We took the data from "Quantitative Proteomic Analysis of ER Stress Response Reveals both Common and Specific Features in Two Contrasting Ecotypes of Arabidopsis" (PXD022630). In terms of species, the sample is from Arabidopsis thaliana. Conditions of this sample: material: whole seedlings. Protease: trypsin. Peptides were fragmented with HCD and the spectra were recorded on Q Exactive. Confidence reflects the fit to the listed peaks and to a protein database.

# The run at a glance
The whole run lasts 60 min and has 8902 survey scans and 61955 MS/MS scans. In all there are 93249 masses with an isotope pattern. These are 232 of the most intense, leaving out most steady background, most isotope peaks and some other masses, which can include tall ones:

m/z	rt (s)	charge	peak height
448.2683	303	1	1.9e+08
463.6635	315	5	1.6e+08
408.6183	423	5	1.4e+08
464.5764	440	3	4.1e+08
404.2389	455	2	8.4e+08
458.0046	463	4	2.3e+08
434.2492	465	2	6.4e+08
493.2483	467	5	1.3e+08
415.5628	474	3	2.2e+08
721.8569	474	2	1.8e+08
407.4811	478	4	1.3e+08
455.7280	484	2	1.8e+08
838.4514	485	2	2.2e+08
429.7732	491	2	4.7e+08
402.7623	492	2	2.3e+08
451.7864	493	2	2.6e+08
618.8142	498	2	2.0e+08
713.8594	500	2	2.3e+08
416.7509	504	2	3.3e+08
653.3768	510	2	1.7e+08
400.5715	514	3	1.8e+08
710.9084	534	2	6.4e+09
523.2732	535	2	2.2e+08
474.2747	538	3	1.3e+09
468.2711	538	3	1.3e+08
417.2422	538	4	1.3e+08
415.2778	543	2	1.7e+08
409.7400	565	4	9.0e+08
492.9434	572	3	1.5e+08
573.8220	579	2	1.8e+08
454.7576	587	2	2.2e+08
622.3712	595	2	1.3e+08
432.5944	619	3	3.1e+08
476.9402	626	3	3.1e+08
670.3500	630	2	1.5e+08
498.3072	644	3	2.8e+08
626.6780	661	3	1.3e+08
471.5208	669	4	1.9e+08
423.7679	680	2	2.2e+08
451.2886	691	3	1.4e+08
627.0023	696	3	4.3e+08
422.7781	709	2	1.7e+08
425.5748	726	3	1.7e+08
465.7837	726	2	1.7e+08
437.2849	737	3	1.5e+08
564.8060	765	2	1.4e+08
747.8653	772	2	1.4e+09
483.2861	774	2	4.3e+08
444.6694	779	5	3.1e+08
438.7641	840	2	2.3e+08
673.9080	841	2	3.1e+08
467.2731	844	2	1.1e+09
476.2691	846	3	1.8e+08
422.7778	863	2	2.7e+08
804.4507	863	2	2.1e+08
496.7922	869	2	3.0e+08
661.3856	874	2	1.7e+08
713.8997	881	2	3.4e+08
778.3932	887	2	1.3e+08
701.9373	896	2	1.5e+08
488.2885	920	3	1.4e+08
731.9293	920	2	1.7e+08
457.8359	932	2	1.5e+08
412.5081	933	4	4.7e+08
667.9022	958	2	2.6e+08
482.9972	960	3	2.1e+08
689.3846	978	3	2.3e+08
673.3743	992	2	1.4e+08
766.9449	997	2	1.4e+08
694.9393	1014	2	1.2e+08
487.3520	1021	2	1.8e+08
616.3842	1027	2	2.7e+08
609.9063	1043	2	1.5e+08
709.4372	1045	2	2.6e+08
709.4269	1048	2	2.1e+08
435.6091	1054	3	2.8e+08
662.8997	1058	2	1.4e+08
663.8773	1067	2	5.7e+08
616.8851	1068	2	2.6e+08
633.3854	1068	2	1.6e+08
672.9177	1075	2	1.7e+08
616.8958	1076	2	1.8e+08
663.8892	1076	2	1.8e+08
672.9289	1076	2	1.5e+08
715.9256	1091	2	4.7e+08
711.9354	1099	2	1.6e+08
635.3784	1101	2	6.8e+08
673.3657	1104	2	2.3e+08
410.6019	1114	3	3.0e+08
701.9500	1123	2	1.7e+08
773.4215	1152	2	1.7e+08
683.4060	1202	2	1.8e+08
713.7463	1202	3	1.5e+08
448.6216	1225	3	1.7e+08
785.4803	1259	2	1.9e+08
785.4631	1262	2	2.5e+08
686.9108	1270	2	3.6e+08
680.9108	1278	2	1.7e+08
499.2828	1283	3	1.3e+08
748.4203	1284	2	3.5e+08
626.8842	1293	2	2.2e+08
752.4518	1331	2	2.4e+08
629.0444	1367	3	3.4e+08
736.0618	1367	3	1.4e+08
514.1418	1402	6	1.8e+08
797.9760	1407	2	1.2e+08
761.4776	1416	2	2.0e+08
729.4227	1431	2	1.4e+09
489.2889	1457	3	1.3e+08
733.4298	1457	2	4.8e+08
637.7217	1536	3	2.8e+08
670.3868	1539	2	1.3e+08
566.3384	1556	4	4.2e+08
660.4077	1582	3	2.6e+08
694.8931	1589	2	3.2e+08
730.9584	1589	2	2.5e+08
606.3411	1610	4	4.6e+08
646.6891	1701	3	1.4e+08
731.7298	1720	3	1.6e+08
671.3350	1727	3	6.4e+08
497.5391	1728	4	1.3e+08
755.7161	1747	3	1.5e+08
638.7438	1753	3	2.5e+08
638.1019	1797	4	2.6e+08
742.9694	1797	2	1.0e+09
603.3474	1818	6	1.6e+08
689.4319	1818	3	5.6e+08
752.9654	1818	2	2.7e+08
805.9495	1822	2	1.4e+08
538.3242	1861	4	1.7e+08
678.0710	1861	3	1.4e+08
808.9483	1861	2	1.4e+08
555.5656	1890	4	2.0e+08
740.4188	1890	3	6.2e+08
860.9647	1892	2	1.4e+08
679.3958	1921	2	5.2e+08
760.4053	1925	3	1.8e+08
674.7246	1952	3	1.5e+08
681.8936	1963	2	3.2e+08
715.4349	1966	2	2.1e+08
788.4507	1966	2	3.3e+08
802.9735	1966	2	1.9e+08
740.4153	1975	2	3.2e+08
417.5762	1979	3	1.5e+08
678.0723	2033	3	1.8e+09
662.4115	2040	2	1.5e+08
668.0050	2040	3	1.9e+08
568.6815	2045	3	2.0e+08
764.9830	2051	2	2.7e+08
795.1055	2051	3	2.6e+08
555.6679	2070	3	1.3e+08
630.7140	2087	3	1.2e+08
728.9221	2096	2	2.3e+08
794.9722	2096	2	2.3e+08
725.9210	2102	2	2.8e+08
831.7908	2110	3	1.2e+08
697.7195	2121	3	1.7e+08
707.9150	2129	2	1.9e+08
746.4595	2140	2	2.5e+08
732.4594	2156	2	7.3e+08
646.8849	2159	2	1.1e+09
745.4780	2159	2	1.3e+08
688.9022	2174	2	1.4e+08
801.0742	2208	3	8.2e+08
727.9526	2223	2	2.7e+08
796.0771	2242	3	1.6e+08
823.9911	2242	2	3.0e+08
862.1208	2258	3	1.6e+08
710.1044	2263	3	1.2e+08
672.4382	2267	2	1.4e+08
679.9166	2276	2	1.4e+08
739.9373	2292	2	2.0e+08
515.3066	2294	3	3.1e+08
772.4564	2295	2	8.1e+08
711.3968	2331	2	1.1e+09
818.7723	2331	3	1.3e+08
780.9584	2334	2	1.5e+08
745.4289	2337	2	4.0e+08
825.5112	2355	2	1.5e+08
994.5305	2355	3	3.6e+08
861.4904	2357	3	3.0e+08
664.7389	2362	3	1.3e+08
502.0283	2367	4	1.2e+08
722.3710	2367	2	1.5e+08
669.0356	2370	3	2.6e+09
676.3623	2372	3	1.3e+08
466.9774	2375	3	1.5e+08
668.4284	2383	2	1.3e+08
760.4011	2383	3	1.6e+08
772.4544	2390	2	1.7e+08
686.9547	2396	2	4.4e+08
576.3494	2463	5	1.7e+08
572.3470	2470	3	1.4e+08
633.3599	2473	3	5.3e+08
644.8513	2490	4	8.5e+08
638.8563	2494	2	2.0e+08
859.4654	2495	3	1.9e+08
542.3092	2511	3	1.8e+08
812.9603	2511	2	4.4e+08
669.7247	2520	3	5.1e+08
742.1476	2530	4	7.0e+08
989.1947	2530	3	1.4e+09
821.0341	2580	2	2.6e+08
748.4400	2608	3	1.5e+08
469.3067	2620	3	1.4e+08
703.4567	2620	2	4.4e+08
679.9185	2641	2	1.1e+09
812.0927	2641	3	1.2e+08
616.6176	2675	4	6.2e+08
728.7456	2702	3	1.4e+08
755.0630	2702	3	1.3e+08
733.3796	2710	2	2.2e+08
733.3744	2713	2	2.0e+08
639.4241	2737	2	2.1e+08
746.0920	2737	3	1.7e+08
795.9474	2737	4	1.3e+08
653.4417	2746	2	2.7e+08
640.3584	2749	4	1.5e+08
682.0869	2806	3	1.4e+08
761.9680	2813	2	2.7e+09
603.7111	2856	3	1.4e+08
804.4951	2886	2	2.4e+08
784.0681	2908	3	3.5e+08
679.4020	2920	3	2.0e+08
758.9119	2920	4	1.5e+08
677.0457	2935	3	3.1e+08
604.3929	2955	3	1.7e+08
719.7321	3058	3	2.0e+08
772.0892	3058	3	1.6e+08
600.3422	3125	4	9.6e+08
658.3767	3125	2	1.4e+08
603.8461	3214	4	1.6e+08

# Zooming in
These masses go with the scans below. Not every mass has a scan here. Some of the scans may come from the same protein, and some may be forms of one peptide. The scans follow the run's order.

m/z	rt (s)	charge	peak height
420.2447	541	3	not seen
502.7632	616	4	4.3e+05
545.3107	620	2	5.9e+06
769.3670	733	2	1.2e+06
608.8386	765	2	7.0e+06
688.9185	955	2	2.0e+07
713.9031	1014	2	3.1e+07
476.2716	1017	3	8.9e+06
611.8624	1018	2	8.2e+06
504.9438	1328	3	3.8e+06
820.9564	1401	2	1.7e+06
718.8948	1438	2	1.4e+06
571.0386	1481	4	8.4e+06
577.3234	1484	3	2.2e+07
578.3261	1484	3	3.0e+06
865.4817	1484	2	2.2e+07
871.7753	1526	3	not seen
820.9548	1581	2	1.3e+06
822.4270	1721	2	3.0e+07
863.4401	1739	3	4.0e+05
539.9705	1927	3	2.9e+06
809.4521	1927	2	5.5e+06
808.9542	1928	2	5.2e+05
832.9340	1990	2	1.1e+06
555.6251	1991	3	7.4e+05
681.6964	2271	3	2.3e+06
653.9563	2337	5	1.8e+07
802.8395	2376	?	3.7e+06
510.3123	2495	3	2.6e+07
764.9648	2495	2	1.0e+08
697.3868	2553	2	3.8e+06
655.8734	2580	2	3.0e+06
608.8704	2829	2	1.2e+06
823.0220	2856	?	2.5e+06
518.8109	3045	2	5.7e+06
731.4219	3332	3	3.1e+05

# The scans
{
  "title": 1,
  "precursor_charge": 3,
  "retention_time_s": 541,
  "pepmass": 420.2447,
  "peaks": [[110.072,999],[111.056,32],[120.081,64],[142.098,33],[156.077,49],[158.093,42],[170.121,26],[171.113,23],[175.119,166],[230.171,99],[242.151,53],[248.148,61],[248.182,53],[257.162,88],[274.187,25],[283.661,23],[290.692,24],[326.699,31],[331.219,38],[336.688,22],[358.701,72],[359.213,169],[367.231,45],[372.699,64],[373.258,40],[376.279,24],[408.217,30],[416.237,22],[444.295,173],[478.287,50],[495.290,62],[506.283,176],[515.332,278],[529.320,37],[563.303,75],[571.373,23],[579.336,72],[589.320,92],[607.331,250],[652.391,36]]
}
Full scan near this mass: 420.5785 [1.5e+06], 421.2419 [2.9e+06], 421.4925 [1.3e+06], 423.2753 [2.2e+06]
Peaks accounted for:
175.119,y1
274.187,y2
373.258,y3
444.295,y4
515.332,y5
652.391,y6
326.699,y6++
359.213,b1
506.283,b2
607.331,b3
372.699,b4++
408.217,b5++
158.093,y1-NH3
257.162,y2-NH3
589.320,b3-H2O
331.219,a1
478.287,a2
579.336,a3
171.113,internal AV
242.151,internal AAV
110.072,imm H
120.081,imm F
230.171,whole tag
Best hit: [+229.1629]-EFTHAAVVR (99%)

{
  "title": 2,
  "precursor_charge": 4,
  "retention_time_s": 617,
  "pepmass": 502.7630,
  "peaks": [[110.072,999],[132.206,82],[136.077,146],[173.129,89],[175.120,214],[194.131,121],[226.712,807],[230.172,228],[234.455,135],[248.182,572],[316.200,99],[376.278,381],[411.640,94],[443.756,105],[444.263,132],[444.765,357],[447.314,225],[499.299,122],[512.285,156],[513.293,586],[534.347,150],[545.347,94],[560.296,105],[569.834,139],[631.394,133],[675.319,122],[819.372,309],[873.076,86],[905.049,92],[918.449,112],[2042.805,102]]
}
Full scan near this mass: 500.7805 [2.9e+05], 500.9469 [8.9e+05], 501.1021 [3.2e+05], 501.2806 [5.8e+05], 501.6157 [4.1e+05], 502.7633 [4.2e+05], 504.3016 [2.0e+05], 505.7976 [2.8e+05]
Peaks accounted for:
376.278,y1
447.314,y2
534.347,y3
631.394,y4
316.200,y4++
560.296,b3
675.319,b4
819.372,b6
918.449,b7
230.172,whole tag
Best hit: [+229.1629]-NSEDSGVTVDGSPSAK[+229.1629] (90%)

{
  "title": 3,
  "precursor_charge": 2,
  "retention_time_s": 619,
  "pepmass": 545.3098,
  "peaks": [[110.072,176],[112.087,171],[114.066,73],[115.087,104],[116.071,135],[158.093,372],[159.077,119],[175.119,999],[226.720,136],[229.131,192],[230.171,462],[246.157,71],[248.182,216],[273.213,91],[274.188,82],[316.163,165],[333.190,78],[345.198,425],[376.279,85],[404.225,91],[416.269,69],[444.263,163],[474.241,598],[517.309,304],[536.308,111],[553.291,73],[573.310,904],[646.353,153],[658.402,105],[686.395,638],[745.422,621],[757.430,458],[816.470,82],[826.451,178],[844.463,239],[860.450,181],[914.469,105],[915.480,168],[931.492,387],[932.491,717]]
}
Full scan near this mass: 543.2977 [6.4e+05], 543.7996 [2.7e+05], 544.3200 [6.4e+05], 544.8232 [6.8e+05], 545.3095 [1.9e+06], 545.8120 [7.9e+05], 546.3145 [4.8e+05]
Peaks accounted for:
175.119,y1
246.157,y2
333.190,y3
404.225,y4
517.309,y5
646.353,y6
745.422,y7
345.198,b1
444.263,b2
573.310,b3
686.395,b4
757.430,b5
844.463,b6
158.093,y1-NH3
229.131,y2-NH3
316.163,y3-NH3
826.451,b6-H2O
416.269,a2
658.402,a4
816.470,a6
536.308,precursor-H2O++
159.077,internal AS
112.087,imm R-NH3
230.171,whole tag
Best hit: [+229.1629]-DVEIASAR (90%)

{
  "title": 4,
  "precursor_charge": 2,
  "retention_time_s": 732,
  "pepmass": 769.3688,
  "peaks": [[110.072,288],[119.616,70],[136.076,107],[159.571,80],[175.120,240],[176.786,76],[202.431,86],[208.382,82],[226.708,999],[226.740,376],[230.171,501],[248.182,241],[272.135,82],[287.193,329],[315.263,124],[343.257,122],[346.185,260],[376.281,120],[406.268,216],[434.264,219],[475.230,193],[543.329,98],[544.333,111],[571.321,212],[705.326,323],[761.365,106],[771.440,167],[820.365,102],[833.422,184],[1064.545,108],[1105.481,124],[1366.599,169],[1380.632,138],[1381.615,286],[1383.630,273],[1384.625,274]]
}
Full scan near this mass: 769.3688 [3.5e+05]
Peaks accounted for:
175.120,y1
346.185,y3
475.230,y4
705.326,y6
287.193,b1
434.264,b2
571.321,b3
833.422,b5
272.135,y2-NH3
406.268,a2
543.329,a3
110.072,imm H
230.171,whole tag
Best hit: [+229.1629]-GFHFDTEEGNR (99%)

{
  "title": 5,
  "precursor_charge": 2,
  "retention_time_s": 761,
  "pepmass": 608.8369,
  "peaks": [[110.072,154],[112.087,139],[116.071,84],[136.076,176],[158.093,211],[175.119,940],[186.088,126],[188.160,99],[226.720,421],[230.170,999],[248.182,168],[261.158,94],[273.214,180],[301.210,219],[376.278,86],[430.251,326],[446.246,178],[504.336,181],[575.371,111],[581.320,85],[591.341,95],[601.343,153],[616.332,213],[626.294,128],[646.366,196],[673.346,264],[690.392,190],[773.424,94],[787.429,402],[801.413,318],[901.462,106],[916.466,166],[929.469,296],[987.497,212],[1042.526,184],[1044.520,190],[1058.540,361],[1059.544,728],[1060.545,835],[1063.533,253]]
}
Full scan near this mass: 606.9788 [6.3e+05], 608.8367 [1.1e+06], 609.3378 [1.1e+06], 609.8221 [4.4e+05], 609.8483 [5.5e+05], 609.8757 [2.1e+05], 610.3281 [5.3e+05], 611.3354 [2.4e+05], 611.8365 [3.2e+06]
Peaks accounted for:
175.119,y1
601.343,y5
787.429,y6
916.466,y7
301.210,b1
430.251,b2
616.332,b3
673.346,b4
801.413,b5
929.469,b6
158.093,y1-NH3
273.214,a1
773.424,a5
901.462,a6
112.087,imm R-NH3
230.170,whole tag
Best hit: [+229.1629]-AEWGQQIR (90%)

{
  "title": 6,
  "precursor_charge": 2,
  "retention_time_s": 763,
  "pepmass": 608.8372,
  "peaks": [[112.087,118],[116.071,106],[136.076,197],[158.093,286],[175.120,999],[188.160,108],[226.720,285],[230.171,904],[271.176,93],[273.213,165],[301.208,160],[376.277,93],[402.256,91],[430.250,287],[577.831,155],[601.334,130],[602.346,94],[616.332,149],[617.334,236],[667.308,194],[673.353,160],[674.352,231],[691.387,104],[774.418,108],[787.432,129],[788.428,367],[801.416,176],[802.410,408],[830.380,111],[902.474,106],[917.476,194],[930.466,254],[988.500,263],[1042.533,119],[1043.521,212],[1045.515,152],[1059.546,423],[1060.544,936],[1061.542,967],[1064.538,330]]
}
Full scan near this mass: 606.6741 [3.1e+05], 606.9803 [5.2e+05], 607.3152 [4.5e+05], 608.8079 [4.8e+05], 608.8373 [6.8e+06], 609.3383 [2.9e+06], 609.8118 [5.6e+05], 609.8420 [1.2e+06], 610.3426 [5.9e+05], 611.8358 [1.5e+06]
The same precursor as scan 5 and at about the same time. The peaks in common include that scan's b1, b2, b3, b4, b5, y1, y5 and y6.
Peaks accounted for:
175.120,y1
601.334,y5
787.432,y6
301.208,b1
430.250,b2
616.332,b3
673.353,b4
801.416,b5
158.093,y1-NH3
271.176,y2-NH3
273.213,a1
402.256,a2
112.087,imm R-NH3
230.171,whole tag
602.346,y5 13C
Best hit: [+229.1629]-AEWGQQIR (90%)

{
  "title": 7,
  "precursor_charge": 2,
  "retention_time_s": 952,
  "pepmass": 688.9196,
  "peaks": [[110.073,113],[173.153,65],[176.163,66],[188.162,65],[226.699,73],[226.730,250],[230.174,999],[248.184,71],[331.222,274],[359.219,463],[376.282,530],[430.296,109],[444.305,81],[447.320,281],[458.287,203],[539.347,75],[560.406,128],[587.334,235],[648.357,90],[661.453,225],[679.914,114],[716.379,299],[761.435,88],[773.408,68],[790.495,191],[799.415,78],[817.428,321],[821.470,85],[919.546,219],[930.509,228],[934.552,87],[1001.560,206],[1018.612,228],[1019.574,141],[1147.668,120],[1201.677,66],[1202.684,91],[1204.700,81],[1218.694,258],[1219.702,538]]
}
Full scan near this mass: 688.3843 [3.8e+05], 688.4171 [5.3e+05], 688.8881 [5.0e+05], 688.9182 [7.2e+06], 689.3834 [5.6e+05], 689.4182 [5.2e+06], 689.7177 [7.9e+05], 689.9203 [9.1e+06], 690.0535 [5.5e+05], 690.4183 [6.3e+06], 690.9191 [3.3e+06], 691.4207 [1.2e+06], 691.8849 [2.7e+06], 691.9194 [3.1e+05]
Peaks accounted for:
376.282,y1
447.320,y2
560.406,y3
661.453,y4
790.495,y5
919.546,y6
1018.612,y7
359.219,b1
458.287,b2
587.334,b3
716.379,b4
817.428,b5
930.509,b6
1001.560,b7
799.415,b5-H2O
430.296,a2
679.914,precursor-H2O++
230.174,whole tag
Best hit: [+229.1629]-EVEETLAK[+229.1629] (99%)

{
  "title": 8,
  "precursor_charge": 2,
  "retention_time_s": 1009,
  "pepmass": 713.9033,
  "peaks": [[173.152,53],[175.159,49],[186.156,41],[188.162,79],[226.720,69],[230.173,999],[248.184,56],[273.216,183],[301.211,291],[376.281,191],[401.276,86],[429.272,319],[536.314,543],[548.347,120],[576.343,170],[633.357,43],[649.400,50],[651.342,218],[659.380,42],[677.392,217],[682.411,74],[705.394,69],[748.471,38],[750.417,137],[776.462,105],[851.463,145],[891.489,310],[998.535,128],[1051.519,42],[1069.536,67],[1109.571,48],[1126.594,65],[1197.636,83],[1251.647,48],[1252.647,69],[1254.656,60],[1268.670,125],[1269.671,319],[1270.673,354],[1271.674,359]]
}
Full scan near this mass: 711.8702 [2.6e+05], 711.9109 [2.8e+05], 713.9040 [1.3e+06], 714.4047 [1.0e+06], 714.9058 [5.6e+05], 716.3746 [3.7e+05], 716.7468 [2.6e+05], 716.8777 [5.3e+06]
Peaks accounted for:
376.281,y1
536.314,y2
651.342,y3
750.417,y4
851.463,y5
998.535,y6
1126.594,y7
301.211,b1
429.272,b2
576.343,b3
677.392,b4
776.462,b5
891.489,b6
1051.519,b7
1109.571,y7-NH3
659.380,b4-H2O
273.216,a1
401.276,a2
548.347,a3
649.400,a4
748.471,a5
705.394,precursor-NH3++
230.173,whole tag
Best hit: [+229.1629]-AQFTVDC[+57.0215]K[+229.1629] (99%)

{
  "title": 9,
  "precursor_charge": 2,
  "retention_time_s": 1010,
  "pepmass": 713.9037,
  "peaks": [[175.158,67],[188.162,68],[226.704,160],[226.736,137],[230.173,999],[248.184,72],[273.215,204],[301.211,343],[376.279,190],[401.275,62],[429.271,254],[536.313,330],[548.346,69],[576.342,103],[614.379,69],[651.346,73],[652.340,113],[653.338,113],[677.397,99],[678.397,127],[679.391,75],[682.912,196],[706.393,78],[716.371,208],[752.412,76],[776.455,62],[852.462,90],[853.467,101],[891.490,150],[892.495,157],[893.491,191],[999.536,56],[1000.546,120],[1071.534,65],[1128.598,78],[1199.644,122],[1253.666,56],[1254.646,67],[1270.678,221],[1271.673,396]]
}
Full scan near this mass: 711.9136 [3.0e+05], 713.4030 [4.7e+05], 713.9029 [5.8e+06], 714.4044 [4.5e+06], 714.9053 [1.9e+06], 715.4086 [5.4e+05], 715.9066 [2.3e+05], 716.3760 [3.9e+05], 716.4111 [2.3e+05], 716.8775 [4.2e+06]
Same precursor as scan 8 and at about the same time. The peaks in common include scan 8's b2, b3, b4, b5, b6, y1, y2 and y3.
Peaks accounted for:
376.279,y1
536.313,y2
651.346,y3
301.211,b1
429.271,b2
576.342,b3
677.397,b4
776.455,b5
891.490,b6
273.215,a1
401.275,a2
548.346,a3
230.173,whole tag
892.495,b6 13C
Best hit: [+229.1629]-AQFTVDC[+57.0215]K[+229.1629] (99%)

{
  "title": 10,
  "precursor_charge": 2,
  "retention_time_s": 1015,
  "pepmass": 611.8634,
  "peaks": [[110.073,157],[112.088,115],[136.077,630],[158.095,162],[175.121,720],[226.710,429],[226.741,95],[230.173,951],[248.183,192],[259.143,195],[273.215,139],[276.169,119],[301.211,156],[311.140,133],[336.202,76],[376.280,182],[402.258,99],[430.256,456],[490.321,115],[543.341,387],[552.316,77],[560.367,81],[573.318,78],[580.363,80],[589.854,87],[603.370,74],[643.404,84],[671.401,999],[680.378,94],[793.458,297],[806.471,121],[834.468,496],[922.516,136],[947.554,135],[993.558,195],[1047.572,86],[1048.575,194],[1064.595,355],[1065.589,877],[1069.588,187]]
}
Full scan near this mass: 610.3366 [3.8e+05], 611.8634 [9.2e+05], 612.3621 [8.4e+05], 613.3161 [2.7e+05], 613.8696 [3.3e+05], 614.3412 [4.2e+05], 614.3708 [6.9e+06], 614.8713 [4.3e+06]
Peaks accounted for:
175.121,y1
276.169,y2
552.316,y4
680.378,y5
922.516,y7
301.211,b1
430.256,b2
543.341,b3
671.401,b4
834.468,b5
947.554,b6
158.095,y1-NH3
259.143,y2-NH3
273.215,a1
402.258,a2
643.404,a4
806.471,a5
112.088,imm R-NH3
136.077,imm Y
230.173,whole tag
Best hit: [+229.1629]-AEIQYITR (99%)

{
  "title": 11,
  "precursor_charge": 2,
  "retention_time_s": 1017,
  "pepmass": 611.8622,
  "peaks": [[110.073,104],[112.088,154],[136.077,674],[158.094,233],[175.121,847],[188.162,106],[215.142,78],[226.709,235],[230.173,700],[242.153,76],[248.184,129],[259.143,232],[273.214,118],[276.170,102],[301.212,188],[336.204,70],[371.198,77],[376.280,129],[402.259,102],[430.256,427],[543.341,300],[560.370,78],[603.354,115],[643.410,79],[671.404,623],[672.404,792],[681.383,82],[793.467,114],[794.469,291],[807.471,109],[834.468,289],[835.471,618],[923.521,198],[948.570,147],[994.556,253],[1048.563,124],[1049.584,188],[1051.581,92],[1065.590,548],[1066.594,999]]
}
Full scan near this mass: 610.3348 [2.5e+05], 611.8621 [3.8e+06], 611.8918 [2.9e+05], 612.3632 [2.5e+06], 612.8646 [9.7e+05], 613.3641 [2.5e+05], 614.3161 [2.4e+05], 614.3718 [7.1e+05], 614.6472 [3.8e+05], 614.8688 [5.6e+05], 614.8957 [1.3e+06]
The same precursor as scan 10 and at about the same time. The peaks in common include that scan's b1, b2, b3, b4, b5, y1 and y2.
Peaks accounted for:
175.121,y1
276.170,y2
793.467,y6
301.212,b1
430.256,b2
543.341,b3
671.404,b4
834.468,b5
158.094,y1-NH3
259.143,y2-NH3
273.214,a1
402.259,a2
643.410,a4
603.354,precursor-NH3++
215.142,internal IT
242.153,internal IQ
371.198,internal EIQ
112.088,imm R-NH3
136.077,imm Y
230.173,whole tag
Best hit: [+229.1629]-AEIQYITR (99%)

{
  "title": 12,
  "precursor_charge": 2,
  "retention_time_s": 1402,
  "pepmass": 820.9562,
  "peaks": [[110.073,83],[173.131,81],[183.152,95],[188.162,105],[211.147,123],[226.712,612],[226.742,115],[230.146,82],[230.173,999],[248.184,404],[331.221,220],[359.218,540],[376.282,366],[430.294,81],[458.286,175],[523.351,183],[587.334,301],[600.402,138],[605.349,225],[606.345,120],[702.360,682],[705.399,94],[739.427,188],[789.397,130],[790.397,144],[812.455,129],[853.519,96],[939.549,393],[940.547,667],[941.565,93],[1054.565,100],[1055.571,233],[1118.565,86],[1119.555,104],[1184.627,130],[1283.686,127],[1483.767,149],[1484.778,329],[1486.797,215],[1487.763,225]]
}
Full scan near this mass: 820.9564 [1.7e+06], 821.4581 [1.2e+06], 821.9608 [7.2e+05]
Peaks accounted for:
376.282,y1
523.351,y2
739.427,y4
939.549,y6
1054.565,y7
359.218,b1
458.286,b2
587.334,b3
702.360,b4
789.397,b5
1118.565,b8
331.221,a1
430.294,a2
812.455,precursor-NH3++
230.173,whole tag
1119.555,b8 13C
Best hit: [+229.1629]-EVEN[+0.9840]SISEFK[+229.1629] (99%)

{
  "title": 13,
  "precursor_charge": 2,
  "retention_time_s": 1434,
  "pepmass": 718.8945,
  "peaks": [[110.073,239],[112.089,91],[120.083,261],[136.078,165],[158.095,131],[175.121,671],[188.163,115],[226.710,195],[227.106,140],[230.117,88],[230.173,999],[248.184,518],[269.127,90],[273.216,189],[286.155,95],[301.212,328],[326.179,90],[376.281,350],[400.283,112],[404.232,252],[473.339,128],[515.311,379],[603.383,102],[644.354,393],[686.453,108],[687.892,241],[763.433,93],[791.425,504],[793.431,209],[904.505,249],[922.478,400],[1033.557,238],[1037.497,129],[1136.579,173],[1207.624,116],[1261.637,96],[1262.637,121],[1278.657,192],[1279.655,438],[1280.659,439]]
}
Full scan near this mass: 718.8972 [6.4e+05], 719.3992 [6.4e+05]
Peaks accounted for:
175.121,y1
404.232,y3
793.431,y6
922.478,y7
1037.497,y8
1136.579,y9
301.212,b1
400.283,b2
515.311,b3
644.354,b4
791.425,b5
904.505,b6
1033.557,b7
158.095,y1-NH3
286.155,y2-NH3
273.216,a1
763.433,a5
230.117,internal TQ
112.089,imm R-NH3
120.083,imm F
230.173,whole tag
Best hit: [+229.1629]-AVN[+0.9840]EFLETQR (99%)

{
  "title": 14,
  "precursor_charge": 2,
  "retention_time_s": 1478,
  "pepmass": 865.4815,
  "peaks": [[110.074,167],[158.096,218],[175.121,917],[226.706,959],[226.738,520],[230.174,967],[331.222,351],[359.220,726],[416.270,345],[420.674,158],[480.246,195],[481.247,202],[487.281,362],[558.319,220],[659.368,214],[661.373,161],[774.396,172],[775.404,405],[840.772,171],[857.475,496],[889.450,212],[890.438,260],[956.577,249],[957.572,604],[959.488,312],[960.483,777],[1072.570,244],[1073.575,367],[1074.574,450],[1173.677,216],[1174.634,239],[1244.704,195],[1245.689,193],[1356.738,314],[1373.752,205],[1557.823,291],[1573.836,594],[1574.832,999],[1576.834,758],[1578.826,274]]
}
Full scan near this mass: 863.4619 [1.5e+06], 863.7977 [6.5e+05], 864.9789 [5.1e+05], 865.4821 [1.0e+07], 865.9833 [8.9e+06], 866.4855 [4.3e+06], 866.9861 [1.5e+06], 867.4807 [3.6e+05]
Peaks accounted for:
175.121,y1
416.270,y3
956.577,y8
359.220,b1
487.281,b2
558.319,b3
659.368,b4
774.396,b5
959.488,b7
1072.570,b8
158.096,y1-NH3
331.222,a1
230.174,whole tag
Best hit: [+229.1629]-EQATDNAILEQIR (99%)

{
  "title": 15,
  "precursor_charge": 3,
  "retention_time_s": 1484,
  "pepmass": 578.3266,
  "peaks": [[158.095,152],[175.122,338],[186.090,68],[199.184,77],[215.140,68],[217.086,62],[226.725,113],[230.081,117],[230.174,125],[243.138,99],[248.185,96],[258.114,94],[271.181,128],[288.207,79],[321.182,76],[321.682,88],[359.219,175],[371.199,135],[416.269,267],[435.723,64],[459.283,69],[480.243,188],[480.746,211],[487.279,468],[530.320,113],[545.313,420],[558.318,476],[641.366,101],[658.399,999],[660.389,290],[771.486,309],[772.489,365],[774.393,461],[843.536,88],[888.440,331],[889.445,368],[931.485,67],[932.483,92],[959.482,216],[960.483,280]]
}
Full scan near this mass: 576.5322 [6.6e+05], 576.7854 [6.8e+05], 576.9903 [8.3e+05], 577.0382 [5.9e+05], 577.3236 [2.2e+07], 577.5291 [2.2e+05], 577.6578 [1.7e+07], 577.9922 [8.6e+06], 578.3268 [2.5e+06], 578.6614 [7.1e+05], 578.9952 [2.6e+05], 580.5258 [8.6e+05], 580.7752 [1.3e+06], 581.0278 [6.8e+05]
Peaks accounted for:
175.122,y1
288.207,y2
416.269,y3
545.313,y4
658.399,y5
771.486,y6
359.219,b1
487.279,b2
558.318,b3
774.393,b5
888.440,b6
959.482,b7
158.095,y1-NH3
271.181,y2-NH3
459.283,a2
530.320,a3
931.485,a7
186.090,internal NA
215.140,internal LE-CO
217.086,internal TD
230.081,internal DN
243.138,internal LE
258.114,internal EQ
371.199,internal LEQ
230.174,whole tag
772.489,y6 13C
889.445,b6 13C
932.483,a7 13C
960.483,b7 13C
Best hit: [+229.1629]-EQATDNAILEQIR as its M+3 isotope (99%)

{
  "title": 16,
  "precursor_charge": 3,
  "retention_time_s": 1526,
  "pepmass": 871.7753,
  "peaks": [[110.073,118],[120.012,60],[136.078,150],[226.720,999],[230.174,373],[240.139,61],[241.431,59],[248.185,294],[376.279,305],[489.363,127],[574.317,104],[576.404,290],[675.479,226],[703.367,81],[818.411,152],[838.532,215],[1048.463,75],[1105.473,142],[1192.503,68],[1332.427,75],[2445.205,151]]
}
Peaks accounted for:
376.279,y1
489.363,y2
576.404,y3
675.479,y4
838.532,y5
574.317,b3
703.367,b4
818.411,b5
1048.463,b7
1105.473,b8
1192.503,b9
136.078,imm Y
230.174,whole tag
Best hit: [+229.1629]-NTEEDDDGSNGGGGQLYVSLK[+229.1629] (99%)

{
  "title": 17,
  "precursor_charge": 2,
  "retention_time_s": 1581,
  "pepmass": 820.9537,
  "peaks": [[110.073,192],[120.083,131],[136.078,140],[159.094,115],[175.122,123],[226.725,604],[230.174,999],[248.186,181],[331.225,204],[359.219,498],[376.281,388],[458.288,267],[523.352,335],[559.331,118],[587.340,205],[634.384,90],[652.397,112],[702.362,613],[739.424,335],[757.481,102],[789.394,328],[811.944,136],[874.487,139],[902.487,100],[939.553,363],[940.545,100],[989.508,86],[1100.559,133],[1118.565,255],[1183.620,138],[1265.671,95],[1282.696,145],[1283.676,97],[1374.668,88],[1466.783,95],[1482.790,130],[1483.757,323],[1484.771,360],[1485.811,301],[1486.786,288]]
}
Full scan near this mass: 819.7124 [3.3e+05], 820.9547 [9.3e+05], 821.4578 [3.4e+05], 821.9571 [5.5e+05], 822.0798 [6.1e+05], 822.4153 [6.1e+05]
The same precursor as scan 12, but 3 min later. Recurring here: scan 12's b3, b4, b5, b8, y1, y2, y4 and y6.
Peaks accounted for:
376.281,y1
523.352,y2
652.397,y3
739.424,y4
939.553,y6
1183.620,y8
1282.696,y9
359.219,b1
458.288,b2
587.340,b3
702.362,b4
789.394,b5
902.487,b6
989.508,b7
1118.565,b8
634.384,y3-H2O
1265.671,y9-NH3
1100.559,b8-H2O
331.225,a1
559.331,a3
874.487,a6
811.944,precursor-H2O++
120.083,imm F
230.174,whole tag
940.545,y6 13C
Best hit: [+229.1629]-EVEN[+0.9840]SISEFK[+229.1629] (99%)

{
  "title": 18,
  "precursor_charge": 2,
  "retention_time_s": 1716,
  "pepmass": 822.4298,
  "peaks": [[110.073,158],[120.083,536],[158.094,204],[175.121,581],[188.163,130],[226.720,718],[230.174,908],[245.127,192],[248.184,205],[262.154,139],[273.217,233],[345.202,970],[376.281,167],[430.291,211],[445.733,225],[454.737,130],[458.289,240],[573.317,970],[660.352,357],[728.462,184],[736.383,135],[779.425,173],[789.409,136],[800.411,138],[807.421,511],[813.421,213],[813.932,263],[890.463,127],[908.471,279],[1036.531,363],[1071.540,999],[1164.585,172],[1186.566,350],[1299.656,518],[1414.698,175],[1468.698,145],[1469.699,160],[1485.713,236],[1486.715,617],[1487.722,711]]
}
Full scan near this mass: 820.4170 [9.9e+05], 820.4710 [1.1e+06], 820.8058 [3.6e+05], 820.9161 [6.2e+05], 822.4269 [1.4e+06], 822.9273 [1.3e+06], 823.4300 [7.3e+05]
Peaks accounted for:
175.121,y1
262.154,y2
736.383,y6
1071.540,y9
1186.566,y10
1299.656,y11
345.202,b1
458.289,b2
573.317,b3
660.352,b4
807.421,b5
908.471,b6
1036.531,b7
1164.585,b8
158.094,y1-NH3
245.127,y2-NH3
789.409,b5-H2O
890.463,b6-H2O
430.291,a2
779.425,a5
813.421,precursor-H2O++
120.083,imm F
230.174,whole tag
813.932,precursor-H2O++ 13C
Best hit: [+229.1629]-DIDSFTQQFASR (99%)

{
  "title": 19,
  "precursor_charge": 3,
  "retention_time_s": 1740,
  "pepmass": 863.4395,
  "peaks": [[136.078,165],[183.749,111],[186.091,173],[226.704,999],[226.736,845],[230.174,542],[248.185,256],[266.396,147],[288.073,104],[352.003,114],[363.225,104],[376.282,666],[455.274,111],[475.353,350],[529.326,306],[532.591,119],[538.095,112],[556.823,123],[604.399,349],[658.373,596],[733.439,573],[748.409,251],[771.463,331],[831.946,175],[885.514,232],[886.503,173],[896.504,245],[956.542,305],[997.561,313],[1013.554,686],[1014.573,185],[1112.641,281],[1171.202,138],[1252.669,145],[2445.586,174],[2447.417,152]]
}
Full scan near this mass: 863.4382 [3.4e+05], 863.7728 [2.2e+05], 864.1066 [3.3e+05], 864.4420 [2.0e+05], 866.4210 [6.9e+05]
Peaks accounted for:
376.282,y1
475.353,y2
604.399,y3
733.439,y4
896.504,y5
997.561,y6
529.326,b3
658.373,b4
771.463,b5
885.514,b6
956.542,b7
1013.554,b8
1112.641,b9
186.091,internal NA
136.078,imm Y
230.174,whole tag
886.503,b6 13C
1014.573,b8 13C
Best hit: [+229.1629]-ALDEINAGVC[+57.0215]DGM[+15.9949]TYEEVK[+229.1629] (99%)

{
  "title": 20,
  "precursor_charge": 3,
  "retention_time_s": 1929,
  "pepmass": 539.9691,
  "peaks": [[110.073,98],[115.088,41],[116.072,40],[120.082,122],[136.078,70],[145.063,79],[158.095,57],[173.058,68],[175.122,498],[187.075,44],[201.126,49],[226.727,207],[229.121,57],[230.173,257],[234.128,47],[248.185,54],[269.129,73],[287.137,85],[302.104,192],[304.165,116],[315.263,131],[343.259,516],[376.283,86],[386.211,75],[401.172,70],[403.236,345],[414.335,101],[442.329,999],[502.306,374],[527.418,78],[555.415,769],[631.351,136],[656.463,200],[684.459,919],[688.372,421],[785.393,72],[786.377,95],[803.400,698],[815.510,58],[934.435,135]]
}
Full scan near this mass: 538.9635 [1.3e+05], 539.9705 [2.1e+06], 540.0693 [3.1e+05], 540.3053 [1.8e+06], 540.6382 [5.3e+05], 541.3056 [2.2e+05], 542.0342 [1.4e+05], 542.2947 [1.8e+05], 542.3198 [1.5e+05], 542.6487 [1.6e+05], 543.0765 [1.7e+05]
Peaks accounted for:
175.122,y1
304.165,y2
403.236,y3
502.306,y4
631.351,y5
688.372,y6
803.400,y7
934.435,y8
343.259,b1
442.329,b2
555.415,b3
684.459,b4
158.095,y1-NH3
287.137,y2-NH3
386.211,y3-NH3
785.393,y7-H2O
786.377,y7-NH3
315.263,a1
414.335,a2
527.418,a3
656.463,a4
145.063,internal N[+0.9840]G-CO
173.058,internal N[+0.9840]G
187.075,internal GE
201.126,internal EV-CO
229.121,internal EV
302.104,internal N[+0.9840]GE
401.172,internal N[+0.9840]GEV
230.173,whole tag
Best hit: [+229.1629]-LVLEMN[+0.9840]GEVVER (99%)

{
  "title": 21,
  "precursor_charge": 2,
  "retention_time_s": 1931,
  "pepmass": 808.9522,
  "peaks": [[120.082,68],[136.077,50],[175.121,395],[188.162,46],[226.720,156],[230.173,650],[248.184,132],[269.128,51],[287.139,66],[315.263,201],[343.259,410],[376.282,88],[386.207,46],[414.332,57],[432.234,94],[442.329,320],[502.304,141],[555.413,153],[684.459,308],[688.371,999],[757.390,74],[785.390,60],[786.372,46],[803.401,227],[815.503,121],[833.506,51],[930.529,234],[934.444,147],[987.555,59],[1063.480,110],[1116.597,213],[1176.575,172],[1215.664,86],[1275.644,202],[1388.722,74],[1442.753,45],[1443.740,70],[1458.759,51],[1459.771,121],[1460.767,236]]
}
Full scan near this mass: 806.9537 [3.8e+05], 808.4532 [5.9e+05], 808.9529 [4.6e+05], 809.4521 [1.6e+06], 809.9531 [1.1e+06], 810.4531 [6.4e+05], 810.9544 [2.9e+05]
Against scan 20, this peptide measures about 1.00 Da lighter. The peaks in common include that scan's b1, b2, b3, b4, y1, y4 and y6.
Peaks accounted for:
175.121,y1
502.304,y4
688.371,y6
343.259,b1
442.329,b2
555.413,b3
684.459,b4
815.503,b5
287.139,y2-NH3
386.207,y3-NH3
785.390,y7-NH3
315.263,a1
414.332,a2
230.173,whole tag
Best hit: [+229.1629]-LVLEMNGEVVER (99%)

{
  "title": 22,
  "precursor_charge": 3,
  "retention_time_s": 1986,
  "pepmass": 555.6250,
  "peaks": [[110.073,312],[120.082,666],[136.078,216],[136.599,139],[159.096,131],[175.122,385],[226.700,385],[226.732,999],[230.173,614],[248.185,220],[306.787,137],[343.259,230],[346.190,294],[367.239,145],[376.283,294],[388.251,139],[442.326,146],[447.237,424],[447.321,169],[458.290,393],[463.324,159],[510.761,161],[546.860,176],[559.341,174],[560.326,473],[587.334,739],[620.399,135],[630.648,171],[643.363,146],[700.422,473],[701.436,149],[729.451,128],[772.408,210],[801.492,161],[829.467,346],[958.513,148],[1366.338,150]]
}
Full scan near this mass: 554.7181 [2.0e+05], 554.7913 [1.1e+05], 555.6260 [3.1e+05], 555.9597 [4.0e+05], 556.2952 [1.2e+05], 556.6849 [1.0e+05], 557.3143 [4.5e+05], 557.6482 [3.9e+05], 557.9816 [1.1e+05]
Peaks accounted for:
175.122,y1
346.190,y3
447.237,y4
560.326,y5
343.259,b1
458.290,b2
587.334,b3
700.422,b4
829.467,b5
958.513,b6
643.363,y6-CH4SO
772.408,y7-CH4SO
559.341,a3
230.173,whole tag
701.436,b4 13C
Best hit: [+229.1629]-IDELEEM[+15.9949]LTGNR (99%)

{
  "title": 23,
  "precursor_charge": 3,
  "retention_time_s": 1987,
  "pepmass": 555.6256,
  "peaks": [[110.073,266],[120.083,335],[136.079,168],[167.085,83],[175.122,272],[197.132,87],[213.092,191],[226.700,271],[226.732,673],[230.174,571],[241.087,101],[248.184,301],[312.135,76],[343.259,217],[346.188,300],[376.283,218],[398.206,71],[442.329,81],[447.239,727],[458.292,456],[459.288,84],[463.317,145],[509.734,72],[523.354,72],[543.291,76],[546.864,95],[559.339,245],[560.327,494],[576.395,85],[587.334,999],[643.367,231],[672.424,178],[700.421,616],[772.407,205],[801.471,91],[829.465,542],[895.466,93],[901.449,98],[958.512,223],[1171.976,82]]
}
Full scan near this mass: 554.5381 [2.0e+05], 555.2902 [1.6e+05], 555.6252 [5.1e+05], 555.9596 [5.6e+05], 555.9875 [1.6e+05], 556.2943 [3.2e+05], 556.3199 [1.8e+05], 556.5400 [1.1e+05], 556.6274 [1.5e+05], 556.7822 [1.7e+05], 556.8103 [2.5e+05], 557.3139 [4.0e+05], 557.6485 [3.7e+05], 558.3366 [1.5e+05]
The same precursor as scan 22 and at about the same time. Shared peaks include scan 22's b3, b4, b5, b6, y1, y3, y4 and y5.
Peaks accounted for:
175.122,y1
346.188,y3
447.239,y4
560.327,y5
343.259,b1
458.292,b2
587.334,b3
700.421,b4
829.465,b5
958.512,b6
643.367,y6-CH4SO
772.407,y7-CH4SO
901.449,y8-CH4SO
559.339,a3
672.424,a4
801.471,a5
230.174,whole tag
459.288,b2 13C
Best hit: [+229.1629]-IDELEEM[+15.9949]LTGNR (99%)

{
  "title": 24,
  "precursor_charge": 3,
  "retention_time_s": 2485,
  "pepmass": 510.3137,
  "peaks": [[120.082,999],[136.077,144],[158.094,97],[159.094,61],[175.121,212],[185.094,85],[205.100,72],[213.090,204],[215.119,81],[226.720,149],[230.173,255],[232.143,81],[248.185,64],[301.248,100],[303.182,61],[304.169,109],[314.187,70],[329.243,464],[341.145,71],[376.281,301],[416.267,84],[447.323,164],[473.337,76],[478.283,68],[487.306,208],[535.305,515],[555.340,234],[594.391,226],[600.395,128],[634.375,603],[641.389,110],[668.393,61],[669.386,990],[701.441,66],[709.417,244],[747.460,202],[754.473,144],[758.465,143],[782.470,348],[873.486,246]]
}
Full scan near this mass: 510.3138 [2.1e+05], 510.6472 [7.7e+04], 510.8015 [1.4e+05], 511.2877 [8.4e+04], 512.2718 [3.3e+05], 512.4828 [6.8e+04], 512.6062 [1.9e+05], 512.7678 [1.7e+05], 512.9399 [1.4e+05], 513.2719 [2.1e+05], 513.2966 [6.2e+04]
Peaks accounted for:
175.121,y1
232.143,y2
478.283,y4
535.305,y5
634.375,y6
747.460,y7
329.243,b1
555.340,b3
669.386,b4
782.470,b5
158.094,y1-NH3
215.119,y2-NH3
314.187,y3-NH3
301.248,a1
641.389,a4
754.473,a5
205.100,internal GF
304.169,internal VGF
341.145,internal PEN
120.082,imm F
230.173,whole tag
Best hit: [+229.1629]-VPENIIVGFVGR (99%)

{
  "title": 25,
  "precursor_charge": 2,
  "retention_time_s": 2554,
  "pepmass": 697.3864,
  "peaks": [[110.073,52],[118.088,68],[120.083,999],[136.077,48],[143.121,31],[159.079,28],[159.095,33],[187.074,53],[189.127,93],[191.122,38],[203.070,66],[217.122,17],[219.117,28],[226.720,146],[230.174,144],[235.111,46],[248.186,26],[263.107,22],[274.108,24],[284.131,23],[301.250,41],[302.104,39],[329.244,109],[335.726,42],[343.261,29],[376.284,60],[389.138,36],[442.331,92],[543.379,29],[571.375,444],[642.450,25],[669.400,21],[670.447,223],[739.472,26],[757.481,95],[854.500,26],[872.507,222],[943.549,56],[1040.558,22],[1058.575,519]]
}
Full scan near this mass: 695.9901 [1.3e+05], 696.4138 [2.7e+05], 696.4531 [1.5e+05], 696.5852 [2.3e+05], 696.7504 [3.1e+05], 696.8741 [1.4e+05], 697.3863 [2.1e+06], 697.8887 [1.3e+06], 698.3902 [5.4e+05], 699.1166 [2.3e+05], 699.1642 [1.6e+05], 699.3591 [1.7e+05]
Peaks accounted for:
118.088,y1
189.127,y2
329.244,b1
442.331,b2
571.375,b3
670.447,b4
757.481,b5
872.507,b6
943.549,b7
1058.575,b8
739.472,b5-H2O
854.500,b6-H2O
1040.558,b8-H2O
301.250,a1
543.379,a3
642.450,a4
159.079,internal DA-CO
187.074,internal DA
191.122,internal FA-CO
203.070,internal SD
219.117,internal FA
235.111,internal DF-CO
263.107,internal DF
274.108,internal SDA
302.104,internal DAD
389.138,internal SDAD
120.083,imm F
230.174,whole tag
Best hit: [+229.1629]-VLEVSDADFAV (99%)

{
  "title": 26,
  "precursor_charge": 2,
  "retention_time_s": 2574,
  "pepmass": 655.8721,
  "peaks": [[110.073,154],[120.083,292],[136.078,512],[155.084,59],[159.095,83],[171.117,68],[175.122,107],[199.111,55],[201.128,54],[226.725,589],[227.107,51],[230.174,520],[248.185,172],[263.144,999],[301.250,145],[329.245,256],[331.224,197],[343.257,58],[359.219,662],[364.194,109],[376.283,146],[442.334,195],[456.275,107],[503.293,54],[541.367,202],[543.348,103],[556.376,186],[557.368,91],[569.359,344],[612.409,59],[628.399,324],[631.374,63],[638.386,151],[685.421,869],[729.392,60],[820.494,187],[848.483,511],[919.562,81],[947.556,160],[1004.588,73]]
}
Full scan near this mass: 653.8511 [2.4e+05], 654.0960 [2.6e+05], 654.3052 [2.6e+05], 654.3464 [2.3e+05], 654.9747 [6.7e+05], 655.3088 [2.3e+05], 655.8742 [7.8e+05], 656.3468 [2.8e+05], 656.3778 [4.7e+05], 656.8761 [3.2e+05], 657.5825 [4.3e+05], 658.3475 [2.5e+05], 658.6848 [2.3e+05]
Peaks accounted for:
263.144,y2
364.194,y3
329.245,b1
442.334,b2
556.376,b3
685.421,b4
848.483,b5
947.556,b6
301.250,a1
820.494,a5
919.562,a6
171.117,internal TP-CO
199.111,internal TP
201.128,internal VT
120.083,imm F
136.078,imm Y
230.174,whole tag
Best hit: [+229.1629]-VLNEYVTPF (99%)

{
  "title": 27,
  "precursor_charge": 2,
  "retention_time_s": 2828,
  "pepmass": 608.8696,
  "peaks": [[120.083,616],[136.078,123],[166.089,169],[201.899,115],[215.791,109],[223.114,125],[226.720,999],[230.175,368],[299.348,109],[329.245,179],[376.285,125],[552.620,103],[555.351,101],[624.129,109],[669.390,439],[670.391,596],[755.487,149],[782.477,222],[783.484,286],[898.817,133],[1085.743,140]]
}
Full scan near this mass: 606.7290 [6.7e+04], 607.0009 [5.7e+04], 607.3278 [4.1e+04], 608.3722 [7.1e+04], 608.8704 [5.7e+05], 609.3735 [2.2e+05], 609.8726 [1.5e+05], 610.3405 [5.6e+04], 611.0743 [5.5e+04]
Compared with scan 24, the neutral mass is about 312.19 Da lighter. Recurring here: that scan's b1, b3, b4 and b5. Moved by the same mass: scan 24's y4 to 166.089 (y1 here), y5 to 223.114 (y2 here).
Peaks accounted for:
166.089,y1
223.114,y2
329.245,b1
555.351,b3
669.390,b4
782.477,b5
120.083,imm F
230.175,whole tag
Best hit: [+229.1629]-VPENIIVGF (99%)

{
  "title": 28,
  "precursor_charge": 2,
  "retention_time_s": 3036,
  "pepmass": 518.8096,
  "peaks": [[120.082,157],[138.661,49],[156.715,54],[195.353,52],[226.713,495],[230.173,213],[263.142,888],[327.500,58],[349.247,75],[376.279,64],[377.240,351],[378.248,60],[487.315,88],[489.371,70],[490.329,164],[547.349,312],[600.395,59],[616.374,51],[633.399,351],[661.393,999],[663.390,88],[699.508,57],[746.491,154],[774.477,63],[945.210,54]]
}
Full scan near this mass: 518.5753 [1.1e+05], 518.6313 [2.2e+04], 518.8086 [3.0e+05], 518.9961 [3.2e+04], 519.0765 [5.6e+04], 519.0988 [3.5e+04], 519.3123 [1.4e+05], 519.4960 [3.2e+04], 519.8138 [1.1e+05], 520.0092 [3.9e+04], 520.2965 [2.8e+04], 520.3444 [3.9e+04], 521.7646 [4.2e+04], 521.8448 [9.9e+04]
Peaks accounted for:
263.142,y2
377.240,b1
490.329,b2
547.349,b3
661.393,b4
774.477,b5
349.247,a1
633.399,a4
746.491,a5
120.082,imm F
230.173,whole tag
378.248,b1 13C
Best hit: [+229.1629]-FIGNIPF (99%)

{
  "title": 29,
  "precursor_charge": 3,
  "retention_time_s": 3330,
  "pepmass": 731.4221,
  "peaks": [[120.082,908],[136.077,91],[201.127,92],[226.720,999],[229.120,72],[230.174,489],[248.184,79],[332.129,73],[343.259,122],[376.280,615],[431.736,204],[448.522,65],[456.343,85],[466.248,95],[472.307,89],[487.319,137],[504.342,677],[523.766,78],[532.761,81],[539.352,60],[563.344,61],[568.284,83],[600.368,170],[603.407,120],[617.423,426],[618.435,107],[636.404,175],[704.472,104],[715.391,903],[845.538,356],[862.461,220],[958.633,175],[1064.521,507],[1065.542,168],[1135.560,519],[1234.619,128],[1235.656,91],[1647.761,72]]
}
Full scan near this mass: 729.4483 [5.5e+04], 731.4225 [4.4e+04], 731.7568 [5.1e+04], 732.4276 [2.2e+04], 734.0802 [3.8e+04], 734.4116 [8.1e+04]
Peaks accounted for:
376.280,y1
504.342,y2
617.423,y3
845.538,y5
958.633,y6
343.259,b1
472.307,b2
600.368,b4
715.391,b5
862.461,b6
1064.521,b8
1135.560,b9
1234.619,b10
487.319,y2-NH3
201.127,internal ID-CO
229.120,internal ID
120.082,imm F
230.174,whole tag
618.435,y3 13C
1065.542,b8 13C
Best hit: [+229.1629]-IEGADFSDAVIDLLQK[+229.1629] (99%)

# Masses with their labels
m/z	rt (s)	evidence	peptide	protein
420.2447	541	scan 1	[+229.1629]-EFTHAAVVR	mitogen-activated protein kinase kinase kinase (A0A7G2ECS2)
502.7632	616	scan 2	[+229.1629]-NSEDSGVTVDGSPSAK[+229.1629]	FKFBP
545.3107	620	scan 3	[+229.1629]-DVEIASAR	PRFB1
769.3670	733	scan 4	[+229.1629]-GFHFDTEEGNR	TIG
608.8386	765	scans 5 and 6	[+229.1629]-AEWGQQIR	PRFB1
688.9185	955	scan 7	[+229.1629]-EVEETLAK[+229.1629]	TIG
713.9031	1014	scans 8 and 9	[+229.1629]-AQFTVDC[+57.0215]K[+229.1629]	TIG
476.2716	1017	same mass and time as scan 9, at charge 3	[+229.1629]-AQFTVDC[+57.0215]K[+229.1629]	TIG
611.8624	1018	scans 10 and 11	[+229.1629]-AEIQYITR	TIG
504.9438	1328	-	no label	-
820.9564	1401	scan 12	[+229.1629]-EVEN[+0.9840]SISEFK[+229.1629]	TIG
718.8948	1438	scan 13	[+229.1629]-AVN[+0.9840]EFLETQR	TIG
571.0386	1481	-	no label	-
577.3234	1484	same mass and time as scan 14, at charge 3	[+229.1629]-EQATDNAILEQIR	TIG
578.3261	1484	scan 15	[+229.1629]-EQATDNAILEQIR as its M+3 isotope	TIG
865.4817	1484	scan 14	[+229.1629]-EQATDNAILEQIR	TIG
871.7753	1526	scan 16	[+229.1629]-NTEEDDDGSNGGGGQLYVSLK[+229.1629]	FKFBP
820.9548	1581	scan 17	[+229.1629]-EVEN[+0.9840]SISEFK[+229.1629]	TIG
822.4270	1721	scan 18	[+229.1629]-DIDSFTQQFASR	NAD7
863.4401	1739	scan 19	[+229.1629]-ALDEINAGVC[+57.0215]DGM[+15.9949]TYEEVK[+229.1629]	FKFBP
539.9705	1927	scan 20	[+229.1629]-LVLEMN[+0.9840]GEVVER	NAD7
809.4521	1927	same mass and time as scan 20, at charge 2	[+229.1629]-LVLEMN[+0.9840]GEVVER	NAD7
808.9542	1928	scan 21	[+229.1629]-LVLEMNGEVVER	NAD7
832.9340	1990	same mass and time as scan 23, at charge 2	[+229.1629]-IDELEEM[+15.9949]LTGNR	NAD7
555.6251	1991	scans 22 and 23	[+229.1629]-IDELEEM[+15.9949]LTGNR	NAD7
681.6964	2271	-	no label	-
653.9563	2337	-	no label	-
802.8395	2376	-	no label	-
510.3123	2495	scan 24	[+229.1629]-VPENIIVGFVGR	TIG
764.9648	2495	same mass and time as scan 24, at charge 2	[+229.1629]-VPENIIVGFVGR	TIG
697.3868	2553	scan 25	[+229.1629]-VLEVSDADFAV	MFB13.23
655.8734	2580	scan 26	[+229.1629]-VLNEYVTPF	mitogen-activated protein kinase kinase kinase (A0A7G2ECS2)
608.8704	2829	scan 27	[+229.1629]-VPENIIVGF	TIG
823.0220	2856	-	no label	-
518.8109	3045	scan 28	[+229.1629]-FIGNIPF	MFB13.23
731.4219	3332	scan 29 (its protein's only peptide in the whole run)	[+229.1629]-IEGADFSDAVIDLLQK[+229.1629]	TL20.3 (rests on one peptide)

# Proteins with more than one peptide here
- Scans 1 and 26: 2 peptides of mitogen-activated protein kinase kinase kinase (AT9943_LOCUS8293, A0A7G2ECS2). These scans cover residues 490-498 and 579-587 of its 633 residues.
- Scans 2, 16 and 19: 3 peptides of 6-phosphofructo-2-kinase/fructose-2,6-bisphosphatase (FKFBP, Q9MB58). These scans cover residues 8-28, 233-248 and 627-645 of its 744 residues.
- Scans 3, 5 and 6: 2 peptides of Peptide chain release factor PrfB1, chloroplastic (PRFB1, Q9LVY0). These scans cover residues 87-94 and 397-404 of its 456 residues.
- Scans 4, 7, 8, 9, 10, 11, 12, 13, 14, 15, 17, 24 and 27: 9 peptides of Trigger factor-like protein TIG, Chloroplastic (TIG, Q8S9L5). These scans cover residues 145-156, 300-310, 348-355, 382-389, 400-412, 458-467, 499-508 and 540-547 of its 547 residues.
- Scans 18, 20, 21, 22 and 23: 3 peptides of NADH dehydrogenase [ubiquinone] iron-sulfur protein 2 (NAD7, P93306). These scans cover residues 28-39 and 174-197 of its 394 residues.
- Scans 25 and 28: 2 peptides of Leucine-rich repeat (LRR) family protein (MFB13.23, F4K217). These scans cover residues 269-275 and 329-339 of its 339 residues.